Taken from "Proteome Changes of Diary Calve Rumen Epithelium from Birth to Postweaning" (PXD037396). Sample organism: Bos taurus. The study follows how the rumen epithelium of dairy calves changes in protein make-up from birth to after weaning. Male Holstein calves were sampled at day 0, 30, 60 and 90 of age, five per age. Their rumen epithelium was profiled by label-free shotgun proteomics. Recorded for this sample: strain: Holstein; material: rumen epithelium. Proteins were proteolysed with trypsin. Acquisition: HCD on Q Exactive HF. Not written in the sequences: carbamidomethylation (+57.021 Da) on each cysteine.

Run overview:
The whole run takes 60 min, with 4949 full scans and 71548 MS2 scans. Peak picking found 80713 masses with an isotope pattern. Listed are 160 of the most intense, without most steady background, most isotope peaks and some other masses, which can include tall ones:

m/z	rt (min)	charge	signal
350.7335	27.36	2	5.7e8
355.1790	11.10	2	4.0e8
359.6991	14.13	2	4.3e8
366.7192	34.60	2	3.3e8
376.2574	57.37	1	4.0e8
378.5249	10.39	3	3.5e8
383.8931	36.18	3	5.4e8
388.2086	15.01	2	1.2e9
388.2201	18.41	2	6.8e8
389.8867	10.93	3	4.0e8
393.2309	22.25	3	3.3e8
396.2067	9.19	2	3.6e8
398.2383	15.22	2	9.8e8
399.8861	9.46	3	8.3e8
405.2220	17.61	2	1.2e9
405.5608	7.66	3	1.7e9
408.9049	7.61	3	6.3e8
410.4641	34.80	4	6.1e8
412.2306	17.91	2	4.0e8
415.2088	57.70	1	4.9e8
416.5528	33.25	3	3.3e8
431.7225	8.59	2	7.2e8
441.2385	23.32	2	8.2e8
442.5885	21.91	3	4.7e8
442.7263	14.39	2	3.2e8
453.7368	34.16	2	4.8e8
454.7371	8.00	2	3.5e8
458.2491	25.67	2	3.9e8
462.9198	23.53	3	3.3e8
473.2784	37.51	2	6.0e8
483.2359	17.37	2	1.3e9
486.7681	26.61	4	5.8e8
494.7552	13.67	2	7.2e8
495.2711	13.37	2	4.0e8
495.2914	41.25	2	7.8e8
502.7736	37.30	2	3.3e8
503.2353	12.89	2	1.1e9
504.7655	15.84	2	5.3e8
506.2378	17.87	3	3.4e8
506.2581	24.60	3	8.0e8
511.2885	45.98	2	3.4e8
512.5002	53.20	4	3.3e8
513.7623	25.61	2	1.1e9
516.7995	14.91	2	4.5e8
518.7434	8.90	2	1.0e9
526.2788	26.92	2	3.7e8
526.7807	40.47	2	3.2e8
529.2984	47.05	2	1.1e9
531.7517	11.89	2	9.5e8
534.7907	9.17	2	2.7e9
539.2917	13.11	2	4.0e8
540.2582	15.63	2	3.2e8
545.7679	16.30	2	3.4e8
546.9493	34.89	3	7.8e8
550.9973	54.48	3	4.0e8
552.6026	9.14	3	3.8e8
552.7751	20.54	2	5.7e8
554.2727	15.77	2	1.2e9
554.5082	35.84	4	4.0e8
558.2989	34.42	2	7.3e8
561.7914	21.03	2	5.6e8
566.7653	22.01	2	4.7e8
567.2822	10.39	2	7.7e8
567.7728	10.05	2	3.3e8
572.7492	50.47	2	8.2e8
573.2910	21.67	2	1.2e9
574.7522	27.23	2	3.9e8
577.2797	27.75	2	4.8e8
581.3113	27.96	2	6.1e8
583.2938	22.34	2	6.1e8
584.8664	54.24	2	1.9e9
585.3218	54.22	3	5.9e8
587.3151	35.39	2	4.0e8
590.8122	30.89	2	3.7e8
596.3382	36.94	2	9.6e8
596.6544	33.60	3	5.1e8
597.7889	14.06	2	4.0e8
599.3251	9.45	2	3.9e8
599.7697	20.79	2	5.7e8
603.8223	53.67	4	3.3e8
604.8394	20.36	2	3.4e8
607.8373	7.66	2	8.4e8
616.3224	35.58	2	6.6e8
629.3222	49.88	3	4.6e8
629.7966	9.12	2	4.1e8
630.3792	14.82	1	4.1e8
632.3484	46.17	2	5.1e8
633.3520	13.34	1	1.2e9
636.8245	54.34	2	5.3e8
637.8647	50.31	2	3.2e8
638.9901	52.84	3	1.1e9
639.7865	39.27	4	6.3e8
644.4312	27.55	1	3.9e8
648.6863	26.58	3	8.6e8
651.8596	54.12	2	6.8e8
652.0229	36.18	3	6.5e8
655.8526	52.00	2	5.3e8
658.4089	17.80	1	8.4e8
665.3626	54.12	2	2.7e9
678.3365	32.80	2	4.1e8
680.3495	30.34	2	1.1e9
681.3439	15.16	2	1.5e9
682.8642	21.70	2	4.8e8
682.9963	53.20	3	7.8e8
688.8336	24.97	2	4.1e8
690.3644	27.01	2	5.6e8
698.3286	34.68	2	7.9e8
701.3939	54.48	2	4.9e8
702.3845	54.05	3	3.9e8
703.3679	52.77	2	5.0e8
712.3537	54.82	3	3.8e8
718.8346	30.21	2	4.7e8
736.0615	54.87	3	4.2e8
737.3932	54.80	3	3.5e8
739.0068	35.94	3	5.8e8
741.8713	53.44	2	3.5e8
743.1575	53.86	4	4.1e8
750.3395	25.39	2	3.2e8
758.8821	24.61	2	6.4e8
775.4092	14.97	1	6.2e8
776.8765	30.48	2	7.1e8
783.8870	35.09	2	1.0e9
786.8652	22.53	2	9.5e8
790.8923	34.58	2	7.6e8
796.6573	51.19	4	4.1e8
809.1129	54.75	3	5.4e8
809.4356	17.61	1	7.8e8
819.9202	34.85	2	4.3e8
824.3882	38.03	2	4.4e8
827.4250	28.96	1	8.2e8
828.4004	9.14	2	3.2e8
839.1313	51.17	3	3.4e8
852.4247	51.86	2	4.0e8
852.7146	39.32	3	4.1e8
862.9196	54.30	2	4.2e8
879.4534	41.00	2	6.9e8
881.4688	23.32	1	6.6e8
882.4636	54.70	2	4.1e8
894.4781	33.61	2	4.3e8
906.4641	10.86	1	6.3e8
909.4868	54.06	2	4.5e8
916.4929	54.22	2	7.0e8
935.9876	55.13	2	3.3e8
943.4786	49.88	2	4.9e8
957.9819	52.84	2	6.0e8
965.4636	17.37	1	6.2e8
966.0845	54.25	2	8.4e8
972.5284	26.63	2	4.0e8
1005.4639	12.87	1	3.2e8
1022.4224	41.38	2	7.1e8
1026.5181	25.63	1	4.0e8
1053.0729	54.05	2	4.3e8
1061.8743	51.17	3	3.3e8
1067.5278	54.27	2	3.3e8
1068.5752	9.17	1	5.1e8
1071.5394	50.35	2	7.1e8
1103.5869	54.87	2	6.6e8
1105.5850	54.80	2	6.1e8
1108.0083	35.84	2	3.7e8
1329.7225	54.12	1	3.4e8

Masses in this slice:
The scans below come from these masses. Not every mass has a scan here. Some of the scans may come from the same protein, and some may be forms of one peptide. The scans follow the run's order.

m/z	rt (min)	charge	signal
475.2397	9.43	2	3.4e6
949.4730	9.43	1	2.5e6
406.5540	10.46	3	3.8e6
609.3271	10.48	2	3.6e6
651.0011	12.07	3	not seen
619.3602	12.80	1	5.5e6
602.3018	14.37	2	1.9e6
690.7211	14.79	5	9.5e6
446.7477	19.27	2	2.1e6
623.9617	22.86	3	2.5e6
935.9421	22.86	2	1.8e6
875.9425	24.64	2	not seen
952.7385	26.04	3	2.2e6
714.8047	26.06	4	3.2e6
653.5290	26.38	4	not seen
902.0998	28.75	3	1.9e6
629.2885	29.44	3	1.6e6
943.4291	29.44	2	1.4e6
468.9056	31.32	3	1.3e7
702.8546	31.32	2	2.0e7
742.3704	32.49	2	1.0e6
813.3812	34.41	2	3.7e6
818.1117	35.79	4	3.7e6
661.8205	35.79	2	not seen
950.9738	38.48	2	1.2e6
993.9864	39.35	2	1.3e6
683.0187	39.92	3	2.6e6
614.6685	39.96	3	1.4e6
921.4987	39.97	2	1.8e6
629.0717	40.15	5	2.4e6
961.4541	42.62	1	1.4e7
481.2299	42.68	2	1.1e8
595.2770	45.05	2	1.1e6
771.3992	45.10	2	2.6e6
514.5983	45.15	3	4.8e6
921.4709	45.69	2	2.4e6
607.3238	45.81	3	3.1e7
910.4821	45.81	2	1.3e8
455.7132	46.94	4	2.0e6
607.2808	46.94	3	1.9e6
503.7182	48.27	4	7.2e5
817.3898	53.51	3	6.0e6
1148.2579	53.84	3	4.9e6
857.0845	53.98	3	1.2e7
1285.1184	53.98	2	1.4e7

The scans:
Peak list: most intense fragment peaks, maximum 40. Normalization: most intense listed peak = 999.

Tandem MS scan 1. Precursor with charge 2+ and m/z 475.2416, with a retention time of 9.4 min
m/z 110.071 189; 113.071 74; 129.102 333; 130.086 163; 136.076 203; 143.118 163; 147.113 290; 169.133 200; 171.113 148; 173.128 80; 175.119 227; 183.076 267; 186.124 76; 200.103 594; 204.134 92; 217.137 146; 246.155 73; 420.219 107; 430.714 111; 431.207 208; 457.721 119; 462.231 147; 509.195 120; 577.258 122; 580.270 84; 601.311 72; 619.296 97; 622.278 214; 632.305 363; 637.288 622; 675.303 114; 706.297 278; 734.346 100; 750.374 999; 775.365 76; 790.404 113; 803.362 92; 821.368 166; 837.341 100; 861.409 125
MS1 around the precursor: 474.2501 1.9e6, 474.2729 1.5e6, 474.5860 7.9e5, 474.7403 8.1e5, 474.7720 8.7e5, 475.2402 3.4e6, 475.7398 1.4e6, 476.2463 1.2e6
Marked peaks:
147.113  y1 +K
204.134  y2 +G
580.270  y6
637.288  y7 +G
750.374  y8 +L
200.103  b2 +AQ
675.303  b7
803.362  b9 +AG
129.102  y1-H2O
130.086  y1-NH3
186.124  y2-H2O
861.409  y9-NH3
430.714  y9-H2O²⁺
431.207  y9-NH3²⁺
183.076  b2-NH3
775.365  a9
143.118  int LG-CO
171.113  int LG
Proposed sequence: AQLGGPEAGK + a sodium ion in place of a proton (+21.982 Da) (site open) [high]
Protein: Heat shock protein beta-1 (HSPB1, Q3T149)

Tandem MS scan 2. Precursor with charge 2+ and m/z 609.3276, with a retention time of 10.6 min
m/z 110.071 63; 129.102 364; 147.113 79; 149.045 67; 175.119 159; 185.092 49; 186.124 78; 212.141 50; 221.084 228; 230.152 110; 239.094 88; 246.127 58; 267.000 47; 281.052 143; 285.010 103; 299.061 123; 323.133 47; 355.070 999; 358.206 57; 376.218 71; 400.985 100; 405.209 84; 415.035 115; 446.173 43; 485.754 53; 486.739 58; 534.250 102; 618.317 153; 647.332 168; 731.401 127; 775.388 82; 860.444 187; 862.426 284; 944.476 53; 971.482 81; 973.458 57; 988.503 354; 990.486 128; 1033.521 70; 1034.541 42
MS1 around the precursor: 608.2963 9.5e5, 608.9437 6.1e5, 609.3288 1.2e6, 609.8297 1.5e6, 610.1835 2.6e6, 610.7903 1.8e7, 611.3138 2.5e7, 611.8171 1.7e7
Marked peaks:
147.113  y1 +K
731.401  y6
860.444  y7 +E
988.503  y8 +Q
230.152  b2 +TK
358.206  b3 +Q
129.102  y1-H2O
971.482  y8-NH3
485.754  y8-H2O²⁺
212.141  b2-H2O
Proposed sequence: TKQEAEKQQK [high]
Protein: Dynein regulatory complex protein 10 (IQCD, Q17QH9)

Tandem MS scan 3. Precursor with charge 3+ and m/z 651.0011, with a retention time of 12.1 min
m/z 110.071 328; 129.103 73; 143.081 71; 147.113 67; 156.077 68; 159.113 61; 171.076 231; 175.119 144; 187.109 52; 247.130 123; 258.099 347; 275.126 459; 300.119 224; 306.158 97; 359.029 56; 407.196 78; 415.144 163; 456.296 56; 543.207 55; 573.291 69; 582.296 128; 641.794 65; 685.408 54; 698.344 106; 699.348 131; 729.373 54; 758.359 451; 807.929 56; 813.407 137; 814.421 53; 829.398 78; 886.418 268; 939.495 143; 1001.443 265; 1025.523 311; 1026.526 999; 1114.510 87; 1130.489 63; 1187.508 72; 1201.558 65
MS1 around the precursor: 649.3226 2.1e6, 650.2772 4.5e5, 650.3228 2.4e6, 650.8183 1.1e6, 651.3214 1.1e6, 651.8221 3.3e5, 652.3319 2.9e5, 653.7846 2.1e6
Marked peaks:
175.119  y1 +R
729.373  y6
939.495  y8 +PI
807.929  y15²⁺
758.359  b8-H2O
110.071  imm. H
Proposed sequence: AQHGPSPTVHPIQSPQNR [low]
Protein: Cytosolic arginine sensor for mTORC1 subunit 1 (CASTOR1, Q0V8A3), if the peptide is right

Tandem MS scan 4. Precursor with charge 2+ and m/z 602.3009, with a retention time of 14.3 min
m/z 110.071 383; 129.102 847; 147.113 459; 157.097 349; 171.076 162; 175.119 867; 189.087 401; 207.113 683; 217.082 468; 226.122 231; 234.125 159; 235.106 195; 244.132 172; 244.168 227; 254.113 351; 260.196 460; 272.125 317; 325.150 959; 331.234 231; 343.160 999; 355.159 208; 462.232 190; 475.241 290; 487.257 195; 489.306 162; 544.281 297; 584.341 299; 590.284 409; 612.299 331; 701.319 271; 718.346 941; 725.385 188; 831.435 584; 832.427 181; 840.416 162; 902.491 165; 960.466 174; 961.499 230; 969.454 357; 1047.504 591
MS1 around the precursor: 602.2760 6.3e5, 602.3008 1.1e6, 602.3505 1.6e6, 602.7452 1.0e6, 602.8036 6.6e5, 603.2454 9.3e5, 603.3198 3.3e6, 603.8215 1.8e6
Marked peaks:
175.119  y1 +R
462.232  y4 +TAD
590.284  y5 +Q
718.346  y6 +Q
831.435  y7 +I
960.466  y8 +E
1047.504  y9 +S
157.097  b2 +GV
244.132  b3 +S
701.319  y6-NH3
226.122  b3-H2O
355.159  b4-H2O
129.102  a2
Proposed sequence: GVSEIQQTADR [very high]
Protein: Heat shock protein beta-1 (HSPB1, Q3T149)

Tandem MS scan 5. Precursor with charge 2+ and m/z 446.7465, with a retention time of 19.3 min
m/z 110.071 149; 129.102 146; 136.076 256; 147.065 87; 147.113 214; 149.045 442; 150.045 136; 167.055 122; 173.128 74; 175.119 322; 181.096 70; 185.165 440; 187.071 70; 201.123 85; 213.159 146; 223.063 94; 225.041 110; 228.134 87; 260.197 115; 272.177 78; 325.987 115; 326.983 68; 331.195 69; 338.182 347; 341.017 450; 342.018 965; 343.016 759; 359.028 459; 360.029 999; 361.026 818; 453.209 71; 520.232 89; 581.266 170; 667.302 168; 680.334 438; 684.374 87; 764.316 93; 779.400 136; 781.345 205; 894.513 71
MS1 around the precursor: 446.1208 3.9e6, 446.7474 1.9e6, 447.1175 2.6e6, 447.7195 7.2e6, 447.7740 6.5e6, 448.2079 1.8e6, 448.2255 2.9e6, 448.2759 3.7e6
Marked peaks:
175.119  y1 +R
338.182  y2 +Y
453.209  y3 +D
581.266  y4 +Q
680.334  y5 +V
779.400  y6 +V
213.159  b2 +LV
185.165  a2
136.076  imm. Y
Proposed sequence: LVVQDYR [very high]
Protein: Crystallin beta-gamma domain containing 1 (CRYBG1, A0A3Q1MCW7)

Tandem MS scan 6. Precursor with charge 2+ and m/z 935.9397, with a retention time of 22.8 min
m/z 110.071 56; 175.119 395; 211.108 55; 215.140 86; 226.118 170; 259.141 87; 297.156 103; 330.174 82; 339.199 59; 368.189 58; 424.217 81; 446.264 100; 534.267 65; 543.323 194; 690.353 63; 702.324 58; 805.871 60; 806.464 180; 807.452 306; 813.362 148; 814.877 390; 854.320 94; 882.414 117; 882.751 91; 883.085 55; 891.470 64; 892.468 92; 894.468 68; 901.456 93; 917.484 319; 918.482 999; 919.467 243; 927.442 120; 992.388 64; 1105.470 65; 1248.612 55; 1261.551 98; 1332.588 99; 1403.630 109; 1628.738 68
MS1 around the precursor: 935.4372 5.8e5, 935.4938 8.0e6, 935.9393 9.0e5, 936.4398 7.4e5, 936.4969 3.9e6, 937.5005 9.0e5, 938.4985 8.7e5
Marked peaks:
854.320  y6
1628.738  y14
814.877  y14²⁺
805.871  y14-H2O²⁺
215.140  a2
110.071  imm. H
Proposed sequence: ELPQ(+0.98)AAGVLHHCCSYK [low]; alternatively ELPQAAGVLHHCCSYK via the M+1 peak [very low]; alternatively DTLERERASVDTYCR [very low]
Protein: Amine oxidase [copper-containing] 3 (AOC3, Q9TTK6) (or a close relative), if the peptide is right

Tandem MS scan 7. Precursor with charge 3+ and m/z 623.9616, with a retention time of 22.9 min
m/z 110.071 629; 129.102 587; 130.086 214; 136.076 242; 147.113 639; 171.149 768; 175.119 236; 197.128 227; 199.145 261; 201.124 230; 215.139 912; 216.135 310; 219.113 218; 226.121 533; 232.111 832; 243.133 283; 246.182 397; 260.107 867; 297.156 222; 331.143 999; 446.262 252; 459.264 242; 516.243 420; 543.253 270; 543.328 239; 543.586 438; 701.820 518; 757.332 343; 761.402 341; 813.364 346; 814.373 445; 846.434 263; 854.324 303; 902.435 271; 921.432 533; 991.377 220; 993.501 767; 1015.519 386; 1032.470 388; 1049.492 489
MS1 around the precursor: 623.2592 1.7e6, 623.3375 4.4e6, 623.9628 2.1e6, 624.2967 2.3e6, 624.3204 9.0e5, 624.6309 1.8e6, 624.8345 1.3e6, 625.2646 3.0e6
Marked peaks:
147.113  y1 +K
854.324  y6
991.377  y7 +H
701.820  y12²⁺
814.373  y14²⁺ +PQ
543.253  y14³⁺
243.133  b2 +EL
129.102  y1-H2O
130.086  y1-NH3
757.332  y13-NH3²⁺
215.139  a2
297.156  int PQA
110.071  imm. H
136.076  imm. Y
543.586  y14³⁺ isotope
Proposed sequence: ELPQAAGVLHHCCSYK [high]
Protein: Amine oxidase [copper-containing] 3 (AOC3, Q9TTK6) (or a close relative)
Further peaks fit a co-eluting peptide: VVQCSDLGLEK (2+, m/z 624.32): b2 199.145, y4 446.262, y7 761.402, y8 921.432, y9 1049.492

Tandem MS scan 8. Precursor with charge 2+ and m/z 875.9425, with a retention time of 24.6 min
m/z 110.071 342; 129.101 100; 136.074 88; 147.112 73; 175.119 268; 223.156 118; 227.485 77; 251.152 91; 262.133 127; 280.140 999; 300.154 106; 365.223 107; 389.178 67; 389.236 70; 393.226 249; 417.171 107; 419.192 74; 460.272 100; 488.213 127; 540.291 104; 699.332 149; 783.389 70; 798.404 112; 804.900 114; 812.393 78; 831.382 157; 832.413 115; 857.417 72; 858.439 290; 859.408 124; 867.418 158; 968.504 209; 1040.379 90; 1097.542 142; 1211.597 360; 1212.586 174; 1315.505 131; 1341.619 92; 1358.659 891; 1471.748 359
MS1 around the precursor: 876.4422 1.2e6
Marked peaks:
175.119  y1 +R
699.332  y5
798.404  y6 +V
968.504  y8 +GL
1097.542  y9 +E
1211.597  y10 +N
1358.659  y11 +F
1471.748  y12 +I
804.900  y13²⁺ +H
280.140  b3 +AAH
393.226  b4 +I
540.291  b5 +F
783.389  b7 +NE
1212.586  b11
1341.619  y11-NH3
262.133  b3-H2O
867.418  p-NH3²⁺
223.156  int HI-CO
251.152  int HI
300.154  int EGL
110.071  imm. H
Proposed sequence: AAHIFNEGLVCHQVR [very high]
Protein: Myosin IB (MYO1B, A0ABI0NT79)

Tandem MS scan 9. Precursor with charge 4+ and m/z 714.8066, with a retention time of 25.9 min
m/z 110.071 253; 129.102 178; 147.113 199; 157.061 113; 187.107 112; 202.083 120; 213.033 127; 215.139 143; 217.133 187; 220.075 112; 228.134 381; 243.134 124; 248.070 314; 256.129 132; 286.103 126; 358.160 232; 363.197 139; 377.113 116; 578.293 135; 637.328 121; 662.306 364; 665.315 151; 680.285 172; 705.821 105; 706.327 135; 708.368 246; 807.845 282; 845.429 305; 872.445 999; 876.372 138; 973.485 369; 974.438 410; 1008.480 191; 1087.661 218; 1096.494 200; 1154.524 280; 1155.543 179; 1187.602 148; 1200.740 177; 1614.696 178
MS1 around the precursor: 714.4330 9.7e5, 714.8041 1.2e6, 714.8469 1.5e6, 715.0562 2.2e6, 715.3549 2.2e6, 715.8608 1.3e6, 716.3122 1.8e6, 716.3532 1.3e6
Marked peaks:
147.113  y1 +K
680.285  y11²⁺
1614.696  y14 +PGT
807.845  y14²⁺
876.372  y15²⁺ +H
974.438  y17²⁺ +PV
1096.494  y19²⁺ +PF
248.070  b2 +SC
377.113  b3 +E
129.102  y1-H2O
220.075  a2
256.129  int PGT
110.071  imm. H
Proposed sequence: SCESNSPFPVHPGTPECCTHEGLEK [high]
Protein: Vitamin D-binding protein (GC, Q3MHN5)
Further peaks fit a co-eluting peptide: IEDVTPIPSDSTR (2+, m/z 715.36): b2 243.134, b3 358.160, y3 363.197, y6 662.306, y8 872.445

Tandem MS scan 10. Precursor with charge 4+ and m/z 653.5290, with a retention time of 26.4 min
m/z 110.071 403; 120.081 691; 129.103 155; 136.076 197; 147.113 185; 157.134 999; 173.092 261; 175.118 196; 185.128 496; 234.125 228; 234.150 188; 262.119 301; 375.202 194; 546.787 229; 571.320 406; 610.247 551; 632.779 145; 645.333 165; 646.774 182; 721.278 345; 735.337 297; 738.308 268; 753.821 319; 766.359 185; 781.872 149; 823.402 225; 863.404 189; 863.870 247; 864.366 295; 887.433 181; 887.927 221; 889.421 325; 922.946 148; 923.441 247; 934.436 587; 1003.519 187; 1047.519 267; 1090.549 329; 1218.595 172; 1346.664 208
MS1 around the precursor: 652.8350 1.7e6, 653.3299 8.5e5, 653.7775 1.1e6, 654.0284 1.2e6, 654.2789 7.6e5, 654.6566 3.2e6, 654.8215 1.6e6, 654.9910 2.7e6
Marked peaks:
147.113  y1 +K
610.247  y5
738.308  y6 +Q
173.092  b2 +TA
646.774  b11²⁺
753.821  b13²⁺ +VD
863.870  b15²⁺ +YG
129.103  y1-H2O
721.278  y6-NH3
110.071  imm. H
120.081  imm. F
136.076  imm. Y
864.366  b15²⁺ isotope
Proposed sequence: TAVHSEFMHDHVDYGFQSCESK [high]
Protein: Glutathione reductase (GSR, E1BKZ1)

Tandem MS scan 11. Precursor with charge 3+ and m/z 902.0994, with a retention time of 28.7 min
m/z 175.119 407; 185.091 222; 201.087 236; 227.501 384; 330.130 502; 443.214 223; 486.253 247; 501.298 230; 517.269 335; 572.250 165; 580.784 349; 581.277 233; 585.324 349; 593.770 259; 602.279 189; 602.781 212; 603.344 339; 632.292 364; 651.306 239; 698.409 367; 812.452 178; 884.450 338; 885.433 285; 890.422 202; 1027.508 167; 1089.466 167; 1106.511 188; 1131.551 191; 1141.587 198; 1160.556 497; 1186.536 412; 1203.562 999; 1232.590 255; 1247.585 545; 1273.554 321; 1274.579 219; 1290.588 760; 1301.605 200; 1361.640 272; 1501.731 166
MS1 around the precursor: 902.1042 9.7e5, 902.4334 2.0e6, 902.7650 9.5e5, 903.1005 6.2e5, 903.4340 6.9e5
Marked peaks:
175.119  y1 +R
517.269  y4 +QVD
632.292  y5 +D
890.422  y7 +TR(+0.98)
1106.511  y9 +SE
1203.562  y10 +P
602.279  y10²⁺
1290.588  y11 +S
486.253  b4
585.324  b5 +V
698.409  b6 +L
812.452  b7 +N
1141.587  b10 +SQN
1301.605  b11 +C
651.306  b11²⁺
1501.731  b13 +IS
1089.466  y9-NH3
1186.536  y10-NH3
593.770  y10-NH3²⁺
1273.554  y11-NH3
185.091  int SP
602.781  y10²⁺ isotope
Proposed sequence: KEDIVLNSQNCISPSETR(+0.98)DQVDR [high]
Protein: Uridylate-specific endoribonuclease (ENDOU, A6QLQ8)

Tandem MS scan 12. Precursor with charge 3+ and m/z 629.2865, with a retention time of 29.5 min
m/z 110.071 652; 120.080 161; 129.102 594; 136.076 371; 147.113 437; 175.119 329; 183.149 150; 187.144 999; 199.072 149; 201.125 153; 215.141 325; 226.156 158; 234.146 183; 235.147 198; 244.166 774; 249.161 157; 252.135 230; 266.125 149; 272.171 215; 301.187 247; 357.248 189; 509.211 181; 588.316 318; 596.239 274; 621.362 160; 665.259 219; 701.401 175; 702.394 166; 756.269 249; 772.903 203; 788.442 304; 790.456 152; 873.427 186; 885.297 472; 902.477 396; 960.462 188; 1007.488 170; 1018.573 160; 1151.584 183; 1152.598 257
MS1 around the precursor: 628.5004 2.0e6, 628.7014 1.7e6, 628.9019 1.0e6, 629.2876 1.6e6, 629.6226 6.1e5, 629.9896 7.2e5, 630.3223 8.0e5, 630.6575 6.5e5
Marked peaks:
147.113  y1 +K
244.166  y2 +P
357.248  y3 +L
588.316  y5 +AC
701.401  y6 +L
788.442  y7 +S
902.477  y8 +N
266.125  b2 +HQ
509.211  b5 +DAG
596.239  b6 +S
756.269  b7 +C
129.102  y1-H2O
226.156  y2-H2O
110.071  imm. H
Proposed sequence: HQDAGSCEVNSLACLPK [very high]
Protein: Amine oxidase [copper-containing] 3 (AOC3, Q9TTK6)

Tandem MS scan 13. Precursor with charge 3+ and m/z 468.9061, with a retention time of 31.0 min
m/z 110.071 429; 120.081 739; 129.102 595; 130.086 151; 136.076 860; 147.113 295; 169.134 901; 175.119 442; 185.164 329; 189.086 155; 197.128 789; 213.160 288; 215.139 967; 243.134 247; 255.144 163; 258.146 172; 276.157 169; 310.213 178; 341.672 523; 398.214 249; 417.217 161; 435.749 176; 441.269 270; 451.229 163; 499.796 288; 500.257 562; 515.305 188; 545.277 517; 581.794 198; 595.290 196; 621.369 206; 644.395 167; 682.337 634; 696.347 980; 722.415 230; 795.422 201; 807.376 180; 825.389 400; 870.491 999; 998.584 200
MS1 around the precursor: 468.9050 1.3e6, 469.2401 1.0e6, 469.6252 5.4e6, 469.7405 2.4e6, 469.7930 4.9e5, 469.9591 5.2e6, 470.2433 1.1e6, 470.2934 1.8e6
Marked peaks:
175.119  y1 +R
417.217  y3 +QN
545.277  y4 +Q
682.337  y5 +H
341.672  y5²⁺
795.422  y6 +L
398.214  y6²⁺
500.257  y8²⁺ +GF
581.794  y9²⁺ +Y
243.134  b2 +EL
215.139  a2
110.071  imm. H
120.081  imm. F
136.076  imm. Y
Proposed sequence: ELYGFLHQQNR [very high]
Protein: Uridylate-specific endoribonuclease (ENDOU, A6QLQ8)

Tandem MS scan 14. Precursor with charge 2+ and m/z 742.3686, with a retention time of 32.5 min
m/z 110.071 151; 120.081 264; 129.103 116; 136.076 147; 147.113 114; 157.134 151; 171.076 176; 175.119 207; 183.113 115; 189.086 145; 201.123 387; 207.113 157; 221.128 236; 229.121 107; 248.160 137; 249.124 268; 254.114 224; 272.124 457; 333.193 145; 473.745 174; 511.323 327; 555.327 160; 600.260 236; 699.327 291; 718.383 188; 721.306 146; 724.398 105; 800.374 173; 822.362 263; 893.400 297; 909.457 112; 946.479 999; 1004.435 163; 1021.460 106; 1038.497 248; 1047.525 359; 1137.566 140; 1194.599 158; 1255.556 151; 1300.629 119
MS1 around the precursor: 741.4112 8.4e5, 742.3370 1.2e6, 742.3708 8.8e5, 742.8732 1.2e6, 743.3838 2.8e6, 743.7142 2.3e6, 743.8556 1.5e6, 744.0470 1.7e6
Marked peaks:
147.113  y1 +K
248.160  y2 +T
555.327  y5 +HAV
718.383  y6 +Y
946.479  y8 +PM
473.745  y8²⁺
1047.525  y9 +T
1194.599  y10 +F
189.086  b2 +ST
129.103  y1-H2O
171.076  b2-H2O
272.124  b3-H2O
183.113  int VT-H2O
201.123  int VT
221.128  int TF-CO
249.124  int TF
600.260  int PMYHA
699.327  int PMYHAV
110.071  imm. H
120.081  imm. F
136.076  imm. Y
Proposed sequence: STTFTPMYHAVTK [very high]
Protein: Glutathione reductase (GSR, E1BKZ1)

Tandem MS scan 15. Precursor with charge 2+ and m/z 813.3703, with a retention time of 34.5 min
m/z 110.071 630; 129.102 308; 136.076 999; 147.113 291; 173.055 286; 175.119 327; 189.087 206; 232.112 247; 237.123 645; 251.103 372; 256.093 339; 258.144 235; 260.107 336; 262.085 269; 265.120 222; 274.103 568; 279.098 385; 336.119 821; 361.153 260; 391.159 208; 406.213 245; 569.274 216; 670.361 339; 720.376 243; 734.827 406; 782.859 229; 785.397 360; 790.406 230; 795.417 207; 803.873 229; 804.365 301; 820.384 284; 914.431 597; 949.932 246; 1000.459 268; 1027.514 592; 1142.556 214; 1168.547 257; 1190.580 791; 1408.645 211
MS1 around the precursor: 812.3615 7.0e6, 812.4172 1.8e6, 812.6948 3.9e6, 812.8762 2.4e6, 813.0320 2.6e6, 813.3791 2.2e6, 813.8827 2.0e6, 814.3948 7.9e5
Marked peaks:
147.113  y1 +K
720.376  y6
129.102  y1-H2O
804.365  p-H2O²⁺
Proposed sequence: IDSDGDGFVTTEELK [low]
Protein: Reticulocalbin-1 (RCN1, G3N2L2), if the peptide is right
Further peaks fit a co-eluting peptide: DYGVYLEDSGHTLR (2+, m/z 812.88): y1 175.119, b2 279.098, b3 336.119, y6 670.361, y8 914.431, y9 1027.514, y10 1190.580

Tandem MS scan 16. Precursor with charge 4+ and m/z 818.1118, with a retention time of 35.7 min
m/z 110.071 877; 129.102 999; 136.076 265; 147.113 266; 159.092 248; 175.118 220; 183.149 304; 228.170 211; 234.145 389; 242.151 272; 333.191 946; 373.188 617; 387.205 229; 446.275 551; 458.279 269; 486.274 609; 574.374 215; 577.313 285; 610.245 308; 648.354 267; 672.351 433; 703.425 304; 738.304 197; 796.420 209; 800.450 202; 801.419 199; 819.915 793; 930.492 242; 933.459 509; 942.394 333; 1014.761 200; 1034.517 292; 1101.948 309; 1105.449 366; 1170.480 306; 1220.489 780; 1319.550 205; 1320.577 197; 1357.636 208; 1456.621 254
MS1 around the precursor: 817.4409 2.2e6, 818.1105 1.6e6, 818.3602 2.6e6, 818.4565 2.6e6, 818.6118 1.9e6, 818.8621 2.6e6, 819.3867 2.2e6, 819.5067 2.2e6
Against scan 10, this peptide measures about 658.33 Da heavier. The peaks in common include that scan's y1, y5 and y6.
Marked peaks:
147.113  y1 +K
234.145  y2 +S
610.245  y5 +SCE
738.304  y6 +Q
942.394  y8 +GF
1105.449  y9 +Y
1220.489  y10 +D
1319.550  y11 +V
1456.621  y12 +H
1101.948  y18²⁺
1170.480  y19²⁺ +H
1014.761  y25³⁺
228.170  b2 +KV
930.492  b8
129.102  y1-H2O
110.071  imm. H
136.076  imm. Y
159.092  imm. W
Proposed sequence: KVMWNTAVHSEFMHDHVDYGFQSCESK [high]
Protein: Glutathione reductase (GSR, E1BKZ1)

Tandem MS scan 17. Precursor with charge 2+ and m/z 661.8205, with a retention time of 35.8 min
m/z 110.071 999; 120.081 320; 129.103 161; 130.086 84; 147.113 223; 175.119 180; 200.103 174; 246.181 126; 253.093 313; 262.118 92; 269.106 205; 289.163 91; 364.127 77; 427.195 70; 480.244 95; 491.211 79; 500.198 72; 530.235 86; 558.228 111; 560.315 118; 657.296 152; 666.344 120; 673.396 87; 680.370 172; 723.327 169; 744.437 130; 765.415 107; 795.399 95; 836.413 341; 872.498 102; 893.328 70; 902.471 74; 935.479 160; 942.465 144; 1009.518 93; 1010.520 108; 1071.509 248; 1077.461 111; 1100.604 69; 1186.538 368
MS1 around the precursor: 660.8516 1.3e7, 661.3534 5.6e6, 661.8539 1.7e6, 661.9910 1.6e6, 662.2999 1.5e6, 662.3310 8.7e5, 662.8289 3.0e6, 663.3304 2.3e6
Marked peaks:
147.113  y1 +K
246.181  y2 +V
666.344  y6
765.415  y7 +V
902.471  y8 +H
558.228  b5
657.296  b6 +V
1077.461  b10
129.103  y1-H2O
130.086  y1-NH3
530.235  b10-H2O²⁺
110.071  imm. H
120.081  imm. F
Proposed sequence: SGFEHVFSGEVK [high]
Protein: Uridylate-specific endoribonuclease (ENDOU, A6QLQ8)

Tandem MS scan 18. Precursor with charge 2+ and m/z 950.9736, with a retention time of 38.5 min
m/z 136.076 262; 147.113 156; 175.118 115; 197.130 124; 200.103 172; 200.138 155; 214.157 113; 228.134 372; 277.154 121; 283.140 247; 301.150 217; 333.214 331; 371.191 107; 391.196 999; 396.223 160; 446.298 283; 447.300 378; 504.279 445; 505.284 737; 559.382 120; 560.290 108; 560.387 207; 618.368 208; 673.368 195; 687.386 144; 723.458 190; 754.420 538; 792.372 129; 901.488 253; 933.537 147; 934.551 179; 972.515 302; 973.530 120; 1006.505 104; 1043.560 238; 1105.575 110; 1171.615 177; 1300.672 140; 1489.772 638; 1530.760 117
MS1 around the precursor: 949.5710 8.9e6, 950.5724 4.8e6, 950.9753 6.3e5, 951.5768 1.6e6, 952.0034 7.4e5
Marked peaks:
175.118  y1 +R
754.420  y8
901.488  y9 +F
972.515  y10 +A
1043.560  y11 +A
1171.615  y12 +Q
1300.672  y13 +E
1530.760  y15 +TE
371.191  b3 +QLE
214.157  a2
228.134  int LGG
396.223  int PLGGA
Proposed sequence: QLETEEQAAFPLGGASPR [high]
Protein: Amine oxidase [copper-containing] 3 (AOC3, Q9TTK6) (or a close relative)

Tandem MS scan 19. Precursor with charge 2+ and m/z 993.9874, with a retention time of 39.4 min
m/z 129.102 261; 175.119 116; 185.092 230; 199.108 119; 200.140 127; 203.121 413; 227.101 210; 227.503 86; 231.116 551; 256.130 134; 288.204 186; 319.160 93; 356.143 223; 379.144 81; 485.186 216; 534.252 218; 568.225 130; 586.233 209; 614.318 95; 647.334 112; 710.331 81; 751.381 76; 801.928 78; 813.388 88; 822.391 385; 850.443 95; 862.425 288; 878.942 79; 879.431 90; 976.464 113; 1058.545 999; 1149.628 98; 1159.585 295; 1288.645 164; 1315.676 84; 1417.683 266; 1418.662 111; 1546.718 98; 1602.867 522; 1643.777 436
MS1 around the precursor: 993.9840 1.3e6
Marked peaks:
319.160  y3 +GDK
534.252  y5 +SQ
647.334  y6 +L
862.425  y8 +SQ
1058.545  y10 +PV
1159.585  y11 +T
1288.645  y12 +E
1417.683  y13 +E
1546.718  y14 +E
1643.777  y15 +P
822.391  y15²⁺
878.942  y16²⁺ +L
231.116  b2 +VM
129.102  y1-H2O
813.388  y15-H2O²⁺
203.121  a2
199.108  int TP
227.101  int PE
356.143  int PEE
485.186  int PEEE
586.233  int PEEET
Proposed sequence: VMLPEEETPVSQLSQGDK [very high]
Protein: Crystallin beta-gamma domain containing 1 (CRYBG1, A0A3Q1MCW7)

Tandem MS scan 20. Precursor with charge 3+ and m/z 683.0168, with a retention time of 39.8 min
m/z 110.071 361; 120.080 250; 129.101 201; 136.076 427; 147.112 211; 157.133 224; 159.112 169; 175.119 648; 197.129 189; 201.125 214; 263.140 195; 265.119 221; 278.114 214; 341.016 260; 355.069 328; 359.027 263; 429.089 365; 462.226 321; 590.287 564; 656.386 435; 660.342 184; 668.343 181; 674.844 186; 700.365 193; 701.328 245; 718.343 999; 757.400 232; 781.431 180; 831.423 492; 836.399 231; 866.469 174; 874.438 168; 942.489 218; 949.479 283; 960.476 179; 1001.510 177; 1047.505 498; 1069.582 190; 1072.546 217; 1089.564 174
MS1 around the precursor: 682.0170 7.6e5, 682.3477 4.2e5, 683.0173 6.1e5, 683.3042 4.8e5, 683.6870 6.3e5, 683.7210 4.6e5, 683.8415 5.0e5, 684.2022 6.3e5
Relative to scan 4, this peptide measures about 843.44 Da heavier. Recurring here: that scan's y1, y4, y5, y6, y7, y8 and y9.
Marked peaks:
175.119  y1 +R
462.226  y4 +TAD
590.287  y5 +Q
718.343  y6 +Q
831.423  y7 +I
960.476  y8 +E
1047.505  y9 +S
701.328  y6-NH3
157.133  a2
Proposed sequence: ALSR(+0.98)QLSSGVSEIQQTADR [moderate]; alternatively ALSRQ(+0.98)LSSGVSEIQQTADR [very low]
Localization is not certain.
Protein: Heat shock protein beta-1 (HSPB1, Q3T149)

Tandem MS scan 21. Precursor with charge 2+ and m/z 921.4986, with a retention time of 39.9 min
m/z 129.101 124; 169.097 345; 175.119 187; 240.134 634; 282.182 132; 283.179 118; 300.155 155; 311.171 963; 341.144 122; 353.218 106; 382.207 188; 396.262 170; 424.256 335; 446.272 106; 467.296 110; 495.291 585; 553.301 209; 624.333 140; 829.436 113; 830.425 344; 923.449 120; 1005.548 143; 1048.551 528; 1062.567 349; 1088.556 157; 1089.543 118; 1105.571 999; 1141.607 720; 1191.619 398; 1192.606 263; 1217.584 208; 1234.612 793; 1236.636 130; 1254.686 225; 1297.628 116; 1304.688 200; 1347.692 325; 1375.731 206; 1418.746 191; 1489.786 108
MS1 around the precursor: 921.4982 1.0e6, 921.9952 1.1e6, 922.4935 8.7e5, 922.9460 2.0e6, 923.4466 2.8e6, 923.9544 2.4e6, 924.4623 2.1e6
Marked peaks:
175.119  y1 +R
446.272  y4 +ALS
1048.551  y9
1105.571  y10 +G
1234.612  y11 +E
1347.692  y12 +I
1418.746  y13 +A
1489.786  y14 +A
829.436  y16²⁺ +PA
282.182  b3 +ALP
353.218  b4 +A
424.256  b5 +A
495.291  b6 +A
1088.556  y10-NH3
1217.584  y11-NH3
396.262  a5
467.296  a6
169.097  int PA
240.134  int PAA
300.155  int IEG
311.171  int PAAA
553.301  int PAAAIE
Proposed sequence: ALPAAAIEGPAYNR(+0.98)ALSR [very high]
Protein: Heat shock protein beta-1 (HSPB1, Q3T149)

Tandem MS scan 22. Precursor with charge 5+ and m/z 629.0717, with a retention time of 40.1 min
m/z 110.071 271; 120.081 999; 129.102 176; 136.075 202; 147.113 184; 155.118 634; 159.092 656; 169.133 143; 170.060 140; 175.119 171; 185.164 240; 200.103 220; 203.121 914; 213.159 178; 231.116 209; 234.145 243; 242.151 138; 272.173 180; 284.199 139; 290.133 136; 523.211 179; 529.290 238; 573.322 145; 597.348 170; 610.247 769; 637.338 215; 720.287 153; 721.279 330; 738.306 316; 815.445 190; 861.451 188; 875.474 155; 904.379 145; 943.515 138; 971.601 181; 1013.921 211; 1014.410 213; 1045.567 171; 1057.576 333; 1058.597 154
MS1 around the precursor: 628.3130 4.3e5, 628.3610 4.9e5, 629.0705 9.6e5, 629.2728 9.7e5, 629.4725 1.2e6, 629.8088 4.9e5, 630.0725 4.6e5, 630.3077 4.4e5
Against scan 16, the neutral mass is about 128.10 Da lighter. Recurring here: scan 16's y1, y2, y5 and y6.
Marked peaks:
147.113  y1 +K
234.145  y2 +S
523.211  y4 +CE
610.247  y5 +S
738.306  y6 +Q
231.116  b2 +VM
129.102  y1-H2O
720.287  y6-H2O
721.279  y6-NH3
203.121  a2
110.071  imm. H
120.081  imm. F
136.075  imm. Y
159.092  imm. W
Proposed sequence: VMWNTAVHSEFMHDHVDYGFQSCESK [low]
Protein: Glutathione reductase (GSR, E1BKZ1), if the peptide is right

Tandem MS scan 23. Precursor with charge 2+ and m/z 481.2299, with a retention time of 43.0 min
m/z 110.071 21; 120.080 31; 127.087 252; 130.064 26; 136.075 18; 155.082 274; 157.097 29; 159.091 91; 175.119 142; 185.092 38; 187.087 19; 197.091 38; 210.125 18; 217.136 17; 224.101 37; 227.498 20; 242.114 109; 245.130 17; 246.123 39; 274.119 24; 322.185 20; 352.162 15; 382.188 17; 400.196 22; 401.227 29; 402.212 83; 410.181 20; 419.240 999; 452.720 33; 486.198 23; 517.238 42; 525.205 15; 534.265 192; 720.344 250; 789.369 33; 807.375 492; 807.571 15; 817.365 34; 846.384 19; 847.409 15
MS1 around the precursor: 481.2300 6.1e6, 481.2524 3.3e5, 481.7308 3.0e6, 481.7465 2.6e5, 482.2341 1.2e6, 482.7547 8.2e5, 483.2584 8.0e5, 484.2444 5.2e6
Marked peaks:
175.119  y1 +R
322.185  y2 +F
419.240  y3 +P
534.265  y4 +D
720.344  y5 +W
807.375  y6 +S
452.720  y7²⁺ +P
155.082  b2 +GP
242.114  b3 +S
401.227  y3-H2O
402.212  y3-NH3
517.238  y4-NH3
352.162  y5-NH3²⁺
789.369  y6-H2O
224.101  b3-H2O
410.181  b4-H2O
525.205  b5-H2O
127.087  a2
157.097  int PS-CO
185.092  int PS
245.130  int PF
246.123  int SW-CO
274.119  int SW
486.198  int PSWD
120.080  imm. F
159.091  imm. W
Proposed sequence: GPSWDPFR [very high]
Protein: Heat shock protein beta-1 (HSPB1, Q3T149)

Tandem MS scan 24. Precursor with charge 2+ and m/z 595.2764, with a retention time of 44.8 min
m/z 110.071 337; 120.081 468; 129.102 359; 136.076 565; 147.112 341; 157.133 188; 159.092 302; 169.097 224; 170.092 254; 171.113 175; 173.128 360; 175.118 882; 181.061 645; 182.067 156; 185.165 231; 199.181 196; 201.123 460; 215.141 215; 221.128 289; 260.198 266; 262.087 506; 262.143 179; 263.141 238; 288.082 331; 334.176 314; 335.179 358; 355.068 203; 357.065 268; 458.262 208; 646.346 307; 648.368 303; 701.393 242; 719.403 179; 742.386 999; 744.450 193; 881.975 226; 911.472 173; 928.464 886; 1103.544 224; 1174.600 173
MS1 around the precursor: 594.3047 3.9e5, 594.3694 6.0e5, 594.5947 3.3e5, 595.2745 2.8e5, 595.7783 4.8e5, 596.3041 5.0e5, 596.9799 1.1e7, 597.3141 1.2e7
Marked peaks:
175.118  y1 +R
742.386  y6
928.464  y7 +W
262.087  b2 +NM(+15.99)
334.176  int GLY
120.081  imm. F
136.076  imm. Y
159.092  imm. W
Proposed sequence: NM(+15.99)WFGLYSR [high]
Protein: Uridylate-specific endoribonuclease (ENDOU, A6QLQ8)

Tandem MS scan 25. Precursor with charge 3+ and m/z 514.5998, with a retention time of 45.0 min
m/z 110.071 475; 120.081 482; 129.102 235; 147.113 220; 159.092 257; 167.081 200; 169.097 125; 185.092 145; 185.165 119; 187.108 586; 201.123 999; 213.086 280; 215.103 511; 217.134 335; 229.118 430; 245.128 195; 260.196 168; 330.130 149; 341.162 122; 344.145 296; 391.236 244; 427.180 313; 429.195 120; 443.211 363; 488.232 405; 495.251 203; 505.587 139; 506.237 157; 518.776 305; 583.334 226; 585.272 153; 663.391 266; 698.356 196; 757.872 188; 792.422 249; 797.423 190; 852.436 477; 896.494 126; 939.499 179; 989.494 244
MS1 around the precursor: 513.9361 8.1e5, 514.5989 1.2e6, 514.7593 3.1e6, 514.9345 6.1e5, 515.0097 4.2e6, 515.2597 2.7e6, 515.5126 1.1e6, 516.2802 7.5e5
Marked peaks:
147.113  y1 +K
391.236  y3 +PF
663.391  y6 +SGK
792.422  y7 +E
939.499  y8 +F
518.776  y9²⁺ +P
506.237  b4
129.102  y1-H2O
698.356  y12-H2O²⁺
341.162  b3-H2O
488.232  b4-H2O
120.081  imm. F
Proposed sequence: QMVFPFESGKPFK [very high]
Protein: Galectin (LGALS3, A6QLZ0)
Further peaks fit a co-eluting peptide: VDIDVPDVDVHGPDWHLK (4+, m/z 514.76): b2 215.103, y2 260.196, b4 443.211, y4 583.334, y7 852.436, y8 989.494

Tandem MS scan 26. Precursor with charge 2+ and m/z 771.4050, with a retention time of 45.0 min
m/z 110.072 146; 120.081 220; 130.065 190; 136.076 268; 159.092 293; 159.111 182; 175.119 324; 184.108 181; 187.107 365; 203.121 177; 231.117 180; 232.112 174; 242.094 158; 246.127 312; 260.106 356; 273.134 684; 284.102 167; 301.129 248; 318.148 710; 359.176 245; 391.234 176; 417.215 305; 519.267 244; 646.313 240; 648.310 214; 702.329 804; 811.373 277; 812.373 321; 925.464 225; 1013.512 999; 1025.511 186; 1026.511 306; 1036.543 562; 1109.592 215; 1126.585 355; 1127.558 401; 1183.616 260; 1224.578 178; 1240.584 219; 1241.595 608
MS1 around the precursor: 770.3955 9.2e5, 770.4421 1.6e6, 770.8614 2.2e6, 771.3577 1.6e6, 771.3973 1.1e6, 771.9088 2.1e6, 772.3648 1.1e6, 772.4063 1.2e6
Marked peaks:
391.234  y3 +PFK
1036.543  y9
1183.616  y10 +F
260.106  b2 +QM
359.176  b3 +V
242.094  b2-H2O
232.112  a2
120.081  imm. F
Proposed sequence: QMVFPFESGKPFK [high]
Protein: Galectin (LGALS3, A6QLZ0)
Further peaks fit a co-eluting peptide: NWNTTLYEGTWR (2+, m/z 770.86): y1 175.119, b2 301.129, y4 519.267, y5 648.310, y6 811.373, y8 1025.511

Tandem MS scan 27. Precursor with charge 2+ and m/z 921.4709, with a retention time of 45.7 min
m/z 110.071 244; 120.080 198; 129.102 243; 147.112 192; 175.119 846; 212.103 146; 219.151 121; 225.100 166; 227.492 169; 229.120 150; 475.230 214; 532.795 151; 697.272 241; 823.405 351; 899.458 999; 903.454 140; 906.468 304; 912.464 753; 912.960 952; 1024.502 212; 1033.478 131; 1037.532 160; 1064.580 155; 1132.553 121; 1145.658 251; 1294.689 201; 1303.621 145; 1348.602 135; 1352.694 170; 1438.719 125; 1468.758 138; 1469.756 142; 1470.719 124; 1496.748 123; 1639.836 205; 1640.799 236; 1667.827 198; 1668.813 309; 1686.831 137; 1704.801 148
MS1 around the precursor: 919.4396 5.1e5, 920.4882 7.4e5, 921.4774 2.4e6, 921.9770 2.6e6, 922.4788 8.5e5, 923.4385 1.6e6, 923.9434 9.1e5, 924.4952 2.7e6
Marked peaks: nothing assigned
Proposed sequence: not identified

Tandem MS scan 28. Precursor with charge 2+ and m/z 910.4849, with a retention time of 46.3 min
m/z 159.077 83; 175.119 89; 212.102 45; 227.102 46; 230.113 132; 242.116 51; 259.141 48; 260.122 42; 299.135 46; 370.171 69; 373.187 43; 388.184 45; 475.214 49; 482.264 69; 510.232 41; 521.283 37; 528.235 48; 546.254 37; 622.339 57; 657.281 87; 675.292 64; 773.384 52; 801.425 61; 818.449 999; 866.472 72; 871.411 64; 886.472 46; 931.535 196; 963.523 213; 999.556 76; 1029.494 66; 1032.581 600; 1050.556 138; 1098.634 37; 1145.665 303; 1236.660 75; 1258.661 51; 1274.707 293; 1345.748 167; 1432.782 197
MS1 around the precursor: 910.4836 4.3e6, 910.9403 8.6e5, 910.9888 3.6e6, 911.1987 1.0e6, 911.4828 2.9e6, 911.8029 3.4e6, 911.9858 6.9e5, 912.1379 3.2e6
Marked peaks:
175.119  y1 +R
521.283  y4 +FQA
818.449  y7 +PVT
931.535  y8 +I
1032.581  y9 +T
1145.665  y10 +I
1274.707  y11 +E
1345.748  y12 +A
1432.782  y13 +S
159.077  b2 +SA
260.122  b3 +T
388.184  b4 +Q
475.214  b5 +S
546.254  b6 +A
675.292  b7 +E
801.425  y7-NH3
242.116  b3-H2O
370.171  b4-H2O
528.235  b6-H2O
657.281  b7-H2O
871.411  b9-H2O
212.102  int TQ-H2O
230.113  int TQ
Proposed sequence: SATQSAEITIPVTFQAR [very high]
Protein: Heat shock protein beta-1 (HSPB1, Q3T149)

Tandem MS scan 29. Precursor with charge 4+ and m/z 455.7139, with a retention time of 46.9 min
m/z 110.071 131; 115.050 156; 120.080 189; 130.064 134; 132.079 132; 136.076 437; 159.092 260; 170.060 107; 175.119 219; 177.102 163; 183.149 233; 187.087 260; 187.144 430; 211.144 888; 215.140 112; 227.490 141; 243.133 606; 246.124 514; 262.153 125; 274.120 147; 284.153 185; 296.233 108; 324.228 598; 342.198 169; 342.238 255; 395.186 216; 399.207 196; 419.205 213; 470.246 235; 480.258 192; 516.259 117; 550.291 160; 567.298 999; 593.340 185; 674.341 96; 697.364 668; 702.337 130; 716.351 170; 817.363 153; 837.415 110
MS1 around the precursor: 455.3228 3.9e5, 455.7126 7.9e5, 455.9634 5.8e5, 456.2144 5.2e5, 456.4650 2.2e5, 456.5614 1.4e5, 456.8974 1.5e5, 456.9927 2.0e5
Marked peaks:
175.119  y1 +R
262.153  y2 +S
399.207  y3 +H
470.246  y4 +A
567.298  y5 +P
284.153  y5²⁺
716.351  y11²⁺
274.120  b2 +SW
395.186  b6²⁺
246.124  a2
419.205  int FRD
516.259  int DPFR
702.337  int PFRDW
110.071  imm. H
120.080  imm. F
136.076  imm. Y
159.092  imm. W
Proposed sequence: SWDPFRDWYPAHSR [very high]
Protein: Heat shock protein beta-1 (HSPB1, Q3T149)

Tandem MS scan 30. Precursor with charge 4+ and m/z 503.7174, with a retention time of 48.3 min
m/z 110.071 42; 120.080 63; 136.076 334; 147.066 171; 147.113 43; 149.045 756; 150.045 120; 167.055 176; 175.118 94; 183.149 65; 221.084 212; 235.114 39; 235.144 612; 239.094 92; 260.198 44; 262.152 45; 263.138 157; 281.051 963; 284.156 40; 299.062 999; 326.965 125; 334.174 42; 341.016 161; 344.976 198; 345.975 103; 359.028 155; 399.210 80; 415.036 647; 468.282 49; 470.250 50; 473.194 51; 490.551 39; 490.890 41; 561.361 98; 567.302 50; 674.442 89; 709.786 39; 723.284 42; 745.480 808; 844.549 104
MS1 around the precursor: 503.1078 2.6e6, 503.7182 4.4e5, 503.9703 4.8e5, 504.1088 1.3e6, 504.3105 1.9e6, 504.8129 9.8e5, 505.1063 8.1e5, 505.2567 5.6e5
Marked peaks:
175.118  y1 +R
262.152  y2 +S
399.210  y3 +H
470.250  y4 +A
567.302  y5 +P
284.156  y5²⁺
723.284  b11²⁺
110.071  imm. H
120.080  imm. F
136.076  imm. Y
Proposed sequence: GPSWDPFRDWYPAHSR + a calcium ion in place of two protons (+37.947 Da) (site open) [low]
Protein: Heat shock protein beta-1 (HSPB1, Q3T149), if the peptide is right

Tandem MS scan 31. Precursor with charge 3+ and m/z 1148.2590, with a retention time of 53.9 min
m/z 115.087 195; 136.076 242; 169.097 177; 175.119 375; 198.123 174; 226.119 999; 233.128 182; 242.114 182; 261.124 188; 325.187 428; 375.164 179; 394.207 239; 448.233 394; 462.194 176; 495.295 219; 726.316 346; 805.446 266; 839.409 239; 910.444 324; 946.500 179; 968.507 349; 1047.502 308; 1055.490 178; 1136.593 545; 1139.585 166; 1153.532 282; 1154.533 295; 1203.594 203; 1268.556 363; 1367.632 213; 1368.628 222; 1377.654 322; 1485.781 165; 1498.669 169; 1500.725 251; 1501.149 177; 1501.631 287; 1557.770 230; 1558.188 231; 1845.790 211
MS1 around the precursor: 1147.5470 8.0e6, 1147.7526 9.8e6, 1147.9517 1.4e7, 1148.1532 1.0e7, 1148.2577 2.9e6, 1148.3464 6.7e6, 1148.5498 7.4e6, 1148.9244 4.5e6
Marked peaks:
175.119  y1 +R
1047.502  y9
1203.594  y11 +GV
1377.654  y13 +SS
495.295  b6
1139.585  b23-H2O²⁺
136.076  imm. Y
Proposed sequence: ALPAAAIEGPAYN(+0.98)RALSRQLSSGVSEIQQTADR via the M+1 peak [very low]; alternatively ALPAAAIEGPAYNRALSRQLSSGVSEIQQTADR via the M+2 peak [very low]; alternatively ALPAAAIEGPAYNRALSRQ(+0.98)LSSGVSEIQQTADR via the M+1 peak [very low]
The 1 Da shift has two readings: isotope or deamidation.
Protein: Heat shock protein beta-1 (HSPB1, Q3T149), if the peptide is right

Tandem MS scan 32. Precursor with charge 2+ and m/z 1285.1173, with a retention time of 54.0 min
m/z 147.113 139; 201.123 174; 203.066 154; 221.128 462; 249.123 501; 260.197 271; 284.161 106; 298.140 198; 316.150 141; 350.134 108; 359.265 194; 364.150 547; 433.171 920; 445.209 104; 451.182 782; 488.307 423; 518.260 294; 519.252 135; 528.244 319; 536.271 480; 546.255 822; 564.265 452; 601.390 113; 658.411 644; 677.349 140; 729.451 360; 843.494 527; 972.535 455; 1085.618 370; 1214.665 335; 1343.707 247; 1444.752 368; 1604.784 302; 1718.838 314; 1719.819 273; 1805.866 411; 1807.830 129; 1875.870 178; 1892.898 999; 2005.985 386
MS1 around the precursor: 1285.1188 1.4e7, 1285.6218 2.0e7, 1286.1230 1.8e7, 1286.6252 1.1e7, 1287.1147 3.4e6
Marked peaks:
147.113  y1 +K
260.197  y2 +L
359.265  y3 +V
488.307  y4 +E
601.390  y5 +I
658.411  y6 +G
729.451  y7 +A
843.494  y8 +N
972.535  y9 +E
1085.618  y10 +L
1214.665  y11 +E
1343.707  y12 +E
1444.752  y13 +T
1604.784  y14 +C
1718.838  y15 +N
1805.866  y16 +S
1892.898  y17 +S
2005.985  y18 +I
249.123  b2 +TF
364.150  b3 +D
451.182  b4 +S
564.265  b5 +I
677.349  b6 +I
1875.870  y17-NH3
433.171  b4-H2O
546.255  b5-H2O
221.128  a2
536.271  a5
201.123  int SI
203.066  int DS
298.140  int DSI-H2O
316.150  int DSI
350.134  int FDS
Proposed sequence: TFDSIISSNCTEELENAGIEVLK [very high]
Protein: Glutathione reductase (GSR, E1BKZ1)

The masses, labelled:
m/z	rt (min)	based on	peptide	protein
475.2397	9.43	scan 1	AQLGGPEAGK, carrying a sodium ion in place of a proton (+21.982 Da) at an undetermined site	HSPB1
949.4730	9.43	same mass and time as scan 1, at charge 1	AQLGGPEAGK with a sodium ion in place of a proton (+21.982 Da) (unlocalised)	HSPB1
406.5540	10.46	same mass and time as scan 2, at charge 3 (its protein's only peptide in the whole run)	TKQEAEKQQK	IQCD (rests on one peptide)
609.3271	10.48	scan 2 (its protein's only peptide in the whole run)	TKQEAEKQQK	IQCD (rests on one peptide)
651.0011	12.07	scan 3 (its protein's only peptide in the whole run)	AQHGPSPTVHPIQSPQNR (uncertain)	CASTOR1, if the peptide is right (rests on one peptide)
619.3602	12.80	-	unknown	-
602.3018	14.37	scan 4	GVSEIQQTADR	HSPB1
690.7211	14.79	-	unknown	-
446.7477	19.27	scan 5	LVVQDYR	CRYBG1
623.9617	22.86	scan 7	ELPQAAGVLHHCCSYK	AOC3 (or a close relative)
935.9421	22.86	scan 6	ELPQ(+0.98)AAGVLHHCCSYK (only a guess)	AOC3 (or a close relative), if the peptide is right
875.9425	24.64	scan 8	AAHIFNEGLVCHQVR	MYO1B
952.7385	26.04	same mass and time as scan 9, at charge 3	SCESNSPFPVHPGTPECCTHEGLEK	GC
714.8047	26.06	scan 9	SCESNSPFPVHPGTPECCTHEGLEK	GC
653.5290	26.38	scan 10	TAVHSEFMHDHVDYGFQSCESK	GSR
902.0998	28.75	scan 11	KEDIVLNSQNCISPSETR(+0.98)DQVDR	ENDOU
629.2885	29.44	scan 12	HQDAGSCEVNSLACLPK	AOC3
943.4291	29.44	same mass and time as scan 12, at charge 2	HQDAGSCEVNSLACLPK	AOC3
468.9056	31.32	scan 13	ELYGFLHQQNR	ENDOU
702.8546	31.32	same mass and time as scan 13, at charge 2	ELYGFLHQQNR	ENDOU
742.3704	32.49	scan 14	STTFTPMYHAVTK	GSR
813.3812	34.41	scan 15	IDSDGDGFVTTEELK (uncertain)	RCN1, if the peptide is right
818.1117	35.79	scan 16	KVMWNTAVHSEFMHDHVDYGFQSCESK	GSR
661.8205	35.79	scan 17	SGFEHVFSGEVK	ENDOU
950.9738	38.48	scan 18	QLETEEQAAFPLGGASPR	AOC3 (or a close relative)
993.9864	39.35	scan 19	VMLPEEETPVSQLSQGDK	CRYBG1
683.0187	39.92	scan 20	ALSR(+0.98)QLSSGVSEIQQTADR (site uncertain)	HSPB1
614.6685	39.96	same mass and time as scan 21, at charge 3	ALPAAAIEGPAYNR(+0.98)ALSR	HSPB1
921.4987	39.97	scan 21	ALPAAAIEGPAYNR(+0.98)ALSR	HSPB1
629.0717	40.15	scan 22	VMWNTAVHSEFMHDHVDYGFQSCESK (uncertain)	GSR, if the peptide is right
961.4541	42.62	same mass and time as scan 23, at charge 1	GPSWDPFR	HSPB1
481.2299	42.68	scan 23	GPSWDPFR	HSPB1
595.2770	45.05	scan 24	NM(+15.99)WFGLYSR	ENDOU
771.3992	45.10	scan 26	QMVFPFESGKPFK	LGALS3
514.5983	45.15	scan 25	QMVFPFESGKPFK	LGALS3
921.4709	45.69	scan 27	unknown	-
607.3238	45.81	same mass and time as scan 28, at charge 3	SATQSAEITIPVTFQAR	HSPB1
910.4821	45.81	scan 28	SATQSAEITIPVTFQAR	HSPB1
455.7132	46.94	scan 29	SWDPFRDWYPAHSR	HSPB1
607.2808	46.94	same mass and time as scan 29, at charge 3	SWDPFRDWYPAHSR	HSPB1
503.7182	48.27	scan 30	GPSWDPFRDWYPAHSR plus a calcium ion in place of two protons (+37.947 Da), site not determined (only a guess)	HSPB1, if the peptide is right
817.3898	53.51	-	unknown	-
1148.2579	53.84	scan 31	ALPAAAIEGPAYN(+0.98)RALSRQLSSGVSEIQQTADR via the M+1 peak (only a guess)	HSPB1, if the peptide is right
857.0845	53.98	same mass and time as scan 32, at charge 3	TFDSIISSNCTEELENAGIEVLK	GSR
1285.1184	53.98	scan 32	TFDSIISSNCTEELENAGIEVLK	GSR

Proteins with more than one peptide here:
- Scans 1, 4, 20, 21, 23, 28 and 29: 7 peptides of Heat shock protein beta-1 (HSPB1, Q3T149). These scans cover residues 13-28, 58-90 and 168-194 of its 201 residues. Scans 30 and 31 may belong here too.
- Scans 5 and 19: 2 peptides of Crystallin beta-gamma domain containing 1 (CRYBG1, A0A3Q1MCW7). These scans cover residues 748-765 and 1512-1518 of its 2118 residues.
- Scans 7, 12 and 18: 3 peptides of Amine oxidase [copper-containing] 3 (AOC3, Q9TTK6). These scans cover residues 187-202, 568-585 and 728-744 of its 763 residues. 2 of the peptides could also come from a close relative. Scan 6 may belong here too.
- Scans 10, 14, 16 and 32: 4 peptides of Glutathione reductase (GSR, E1BKZ1). These scans cover residues 108-134, 266-288 and 441-453 of its 519 residues. Scan 22 may belong here too.
- Scans 11, 13, 17 and 24: 4 peptides of Uridylate-specific endoribonuclease (ENDOU, A6QLQ8). These scans cover residues 160-182, 244-254, 267-275 and 283-294 of its 413 residues.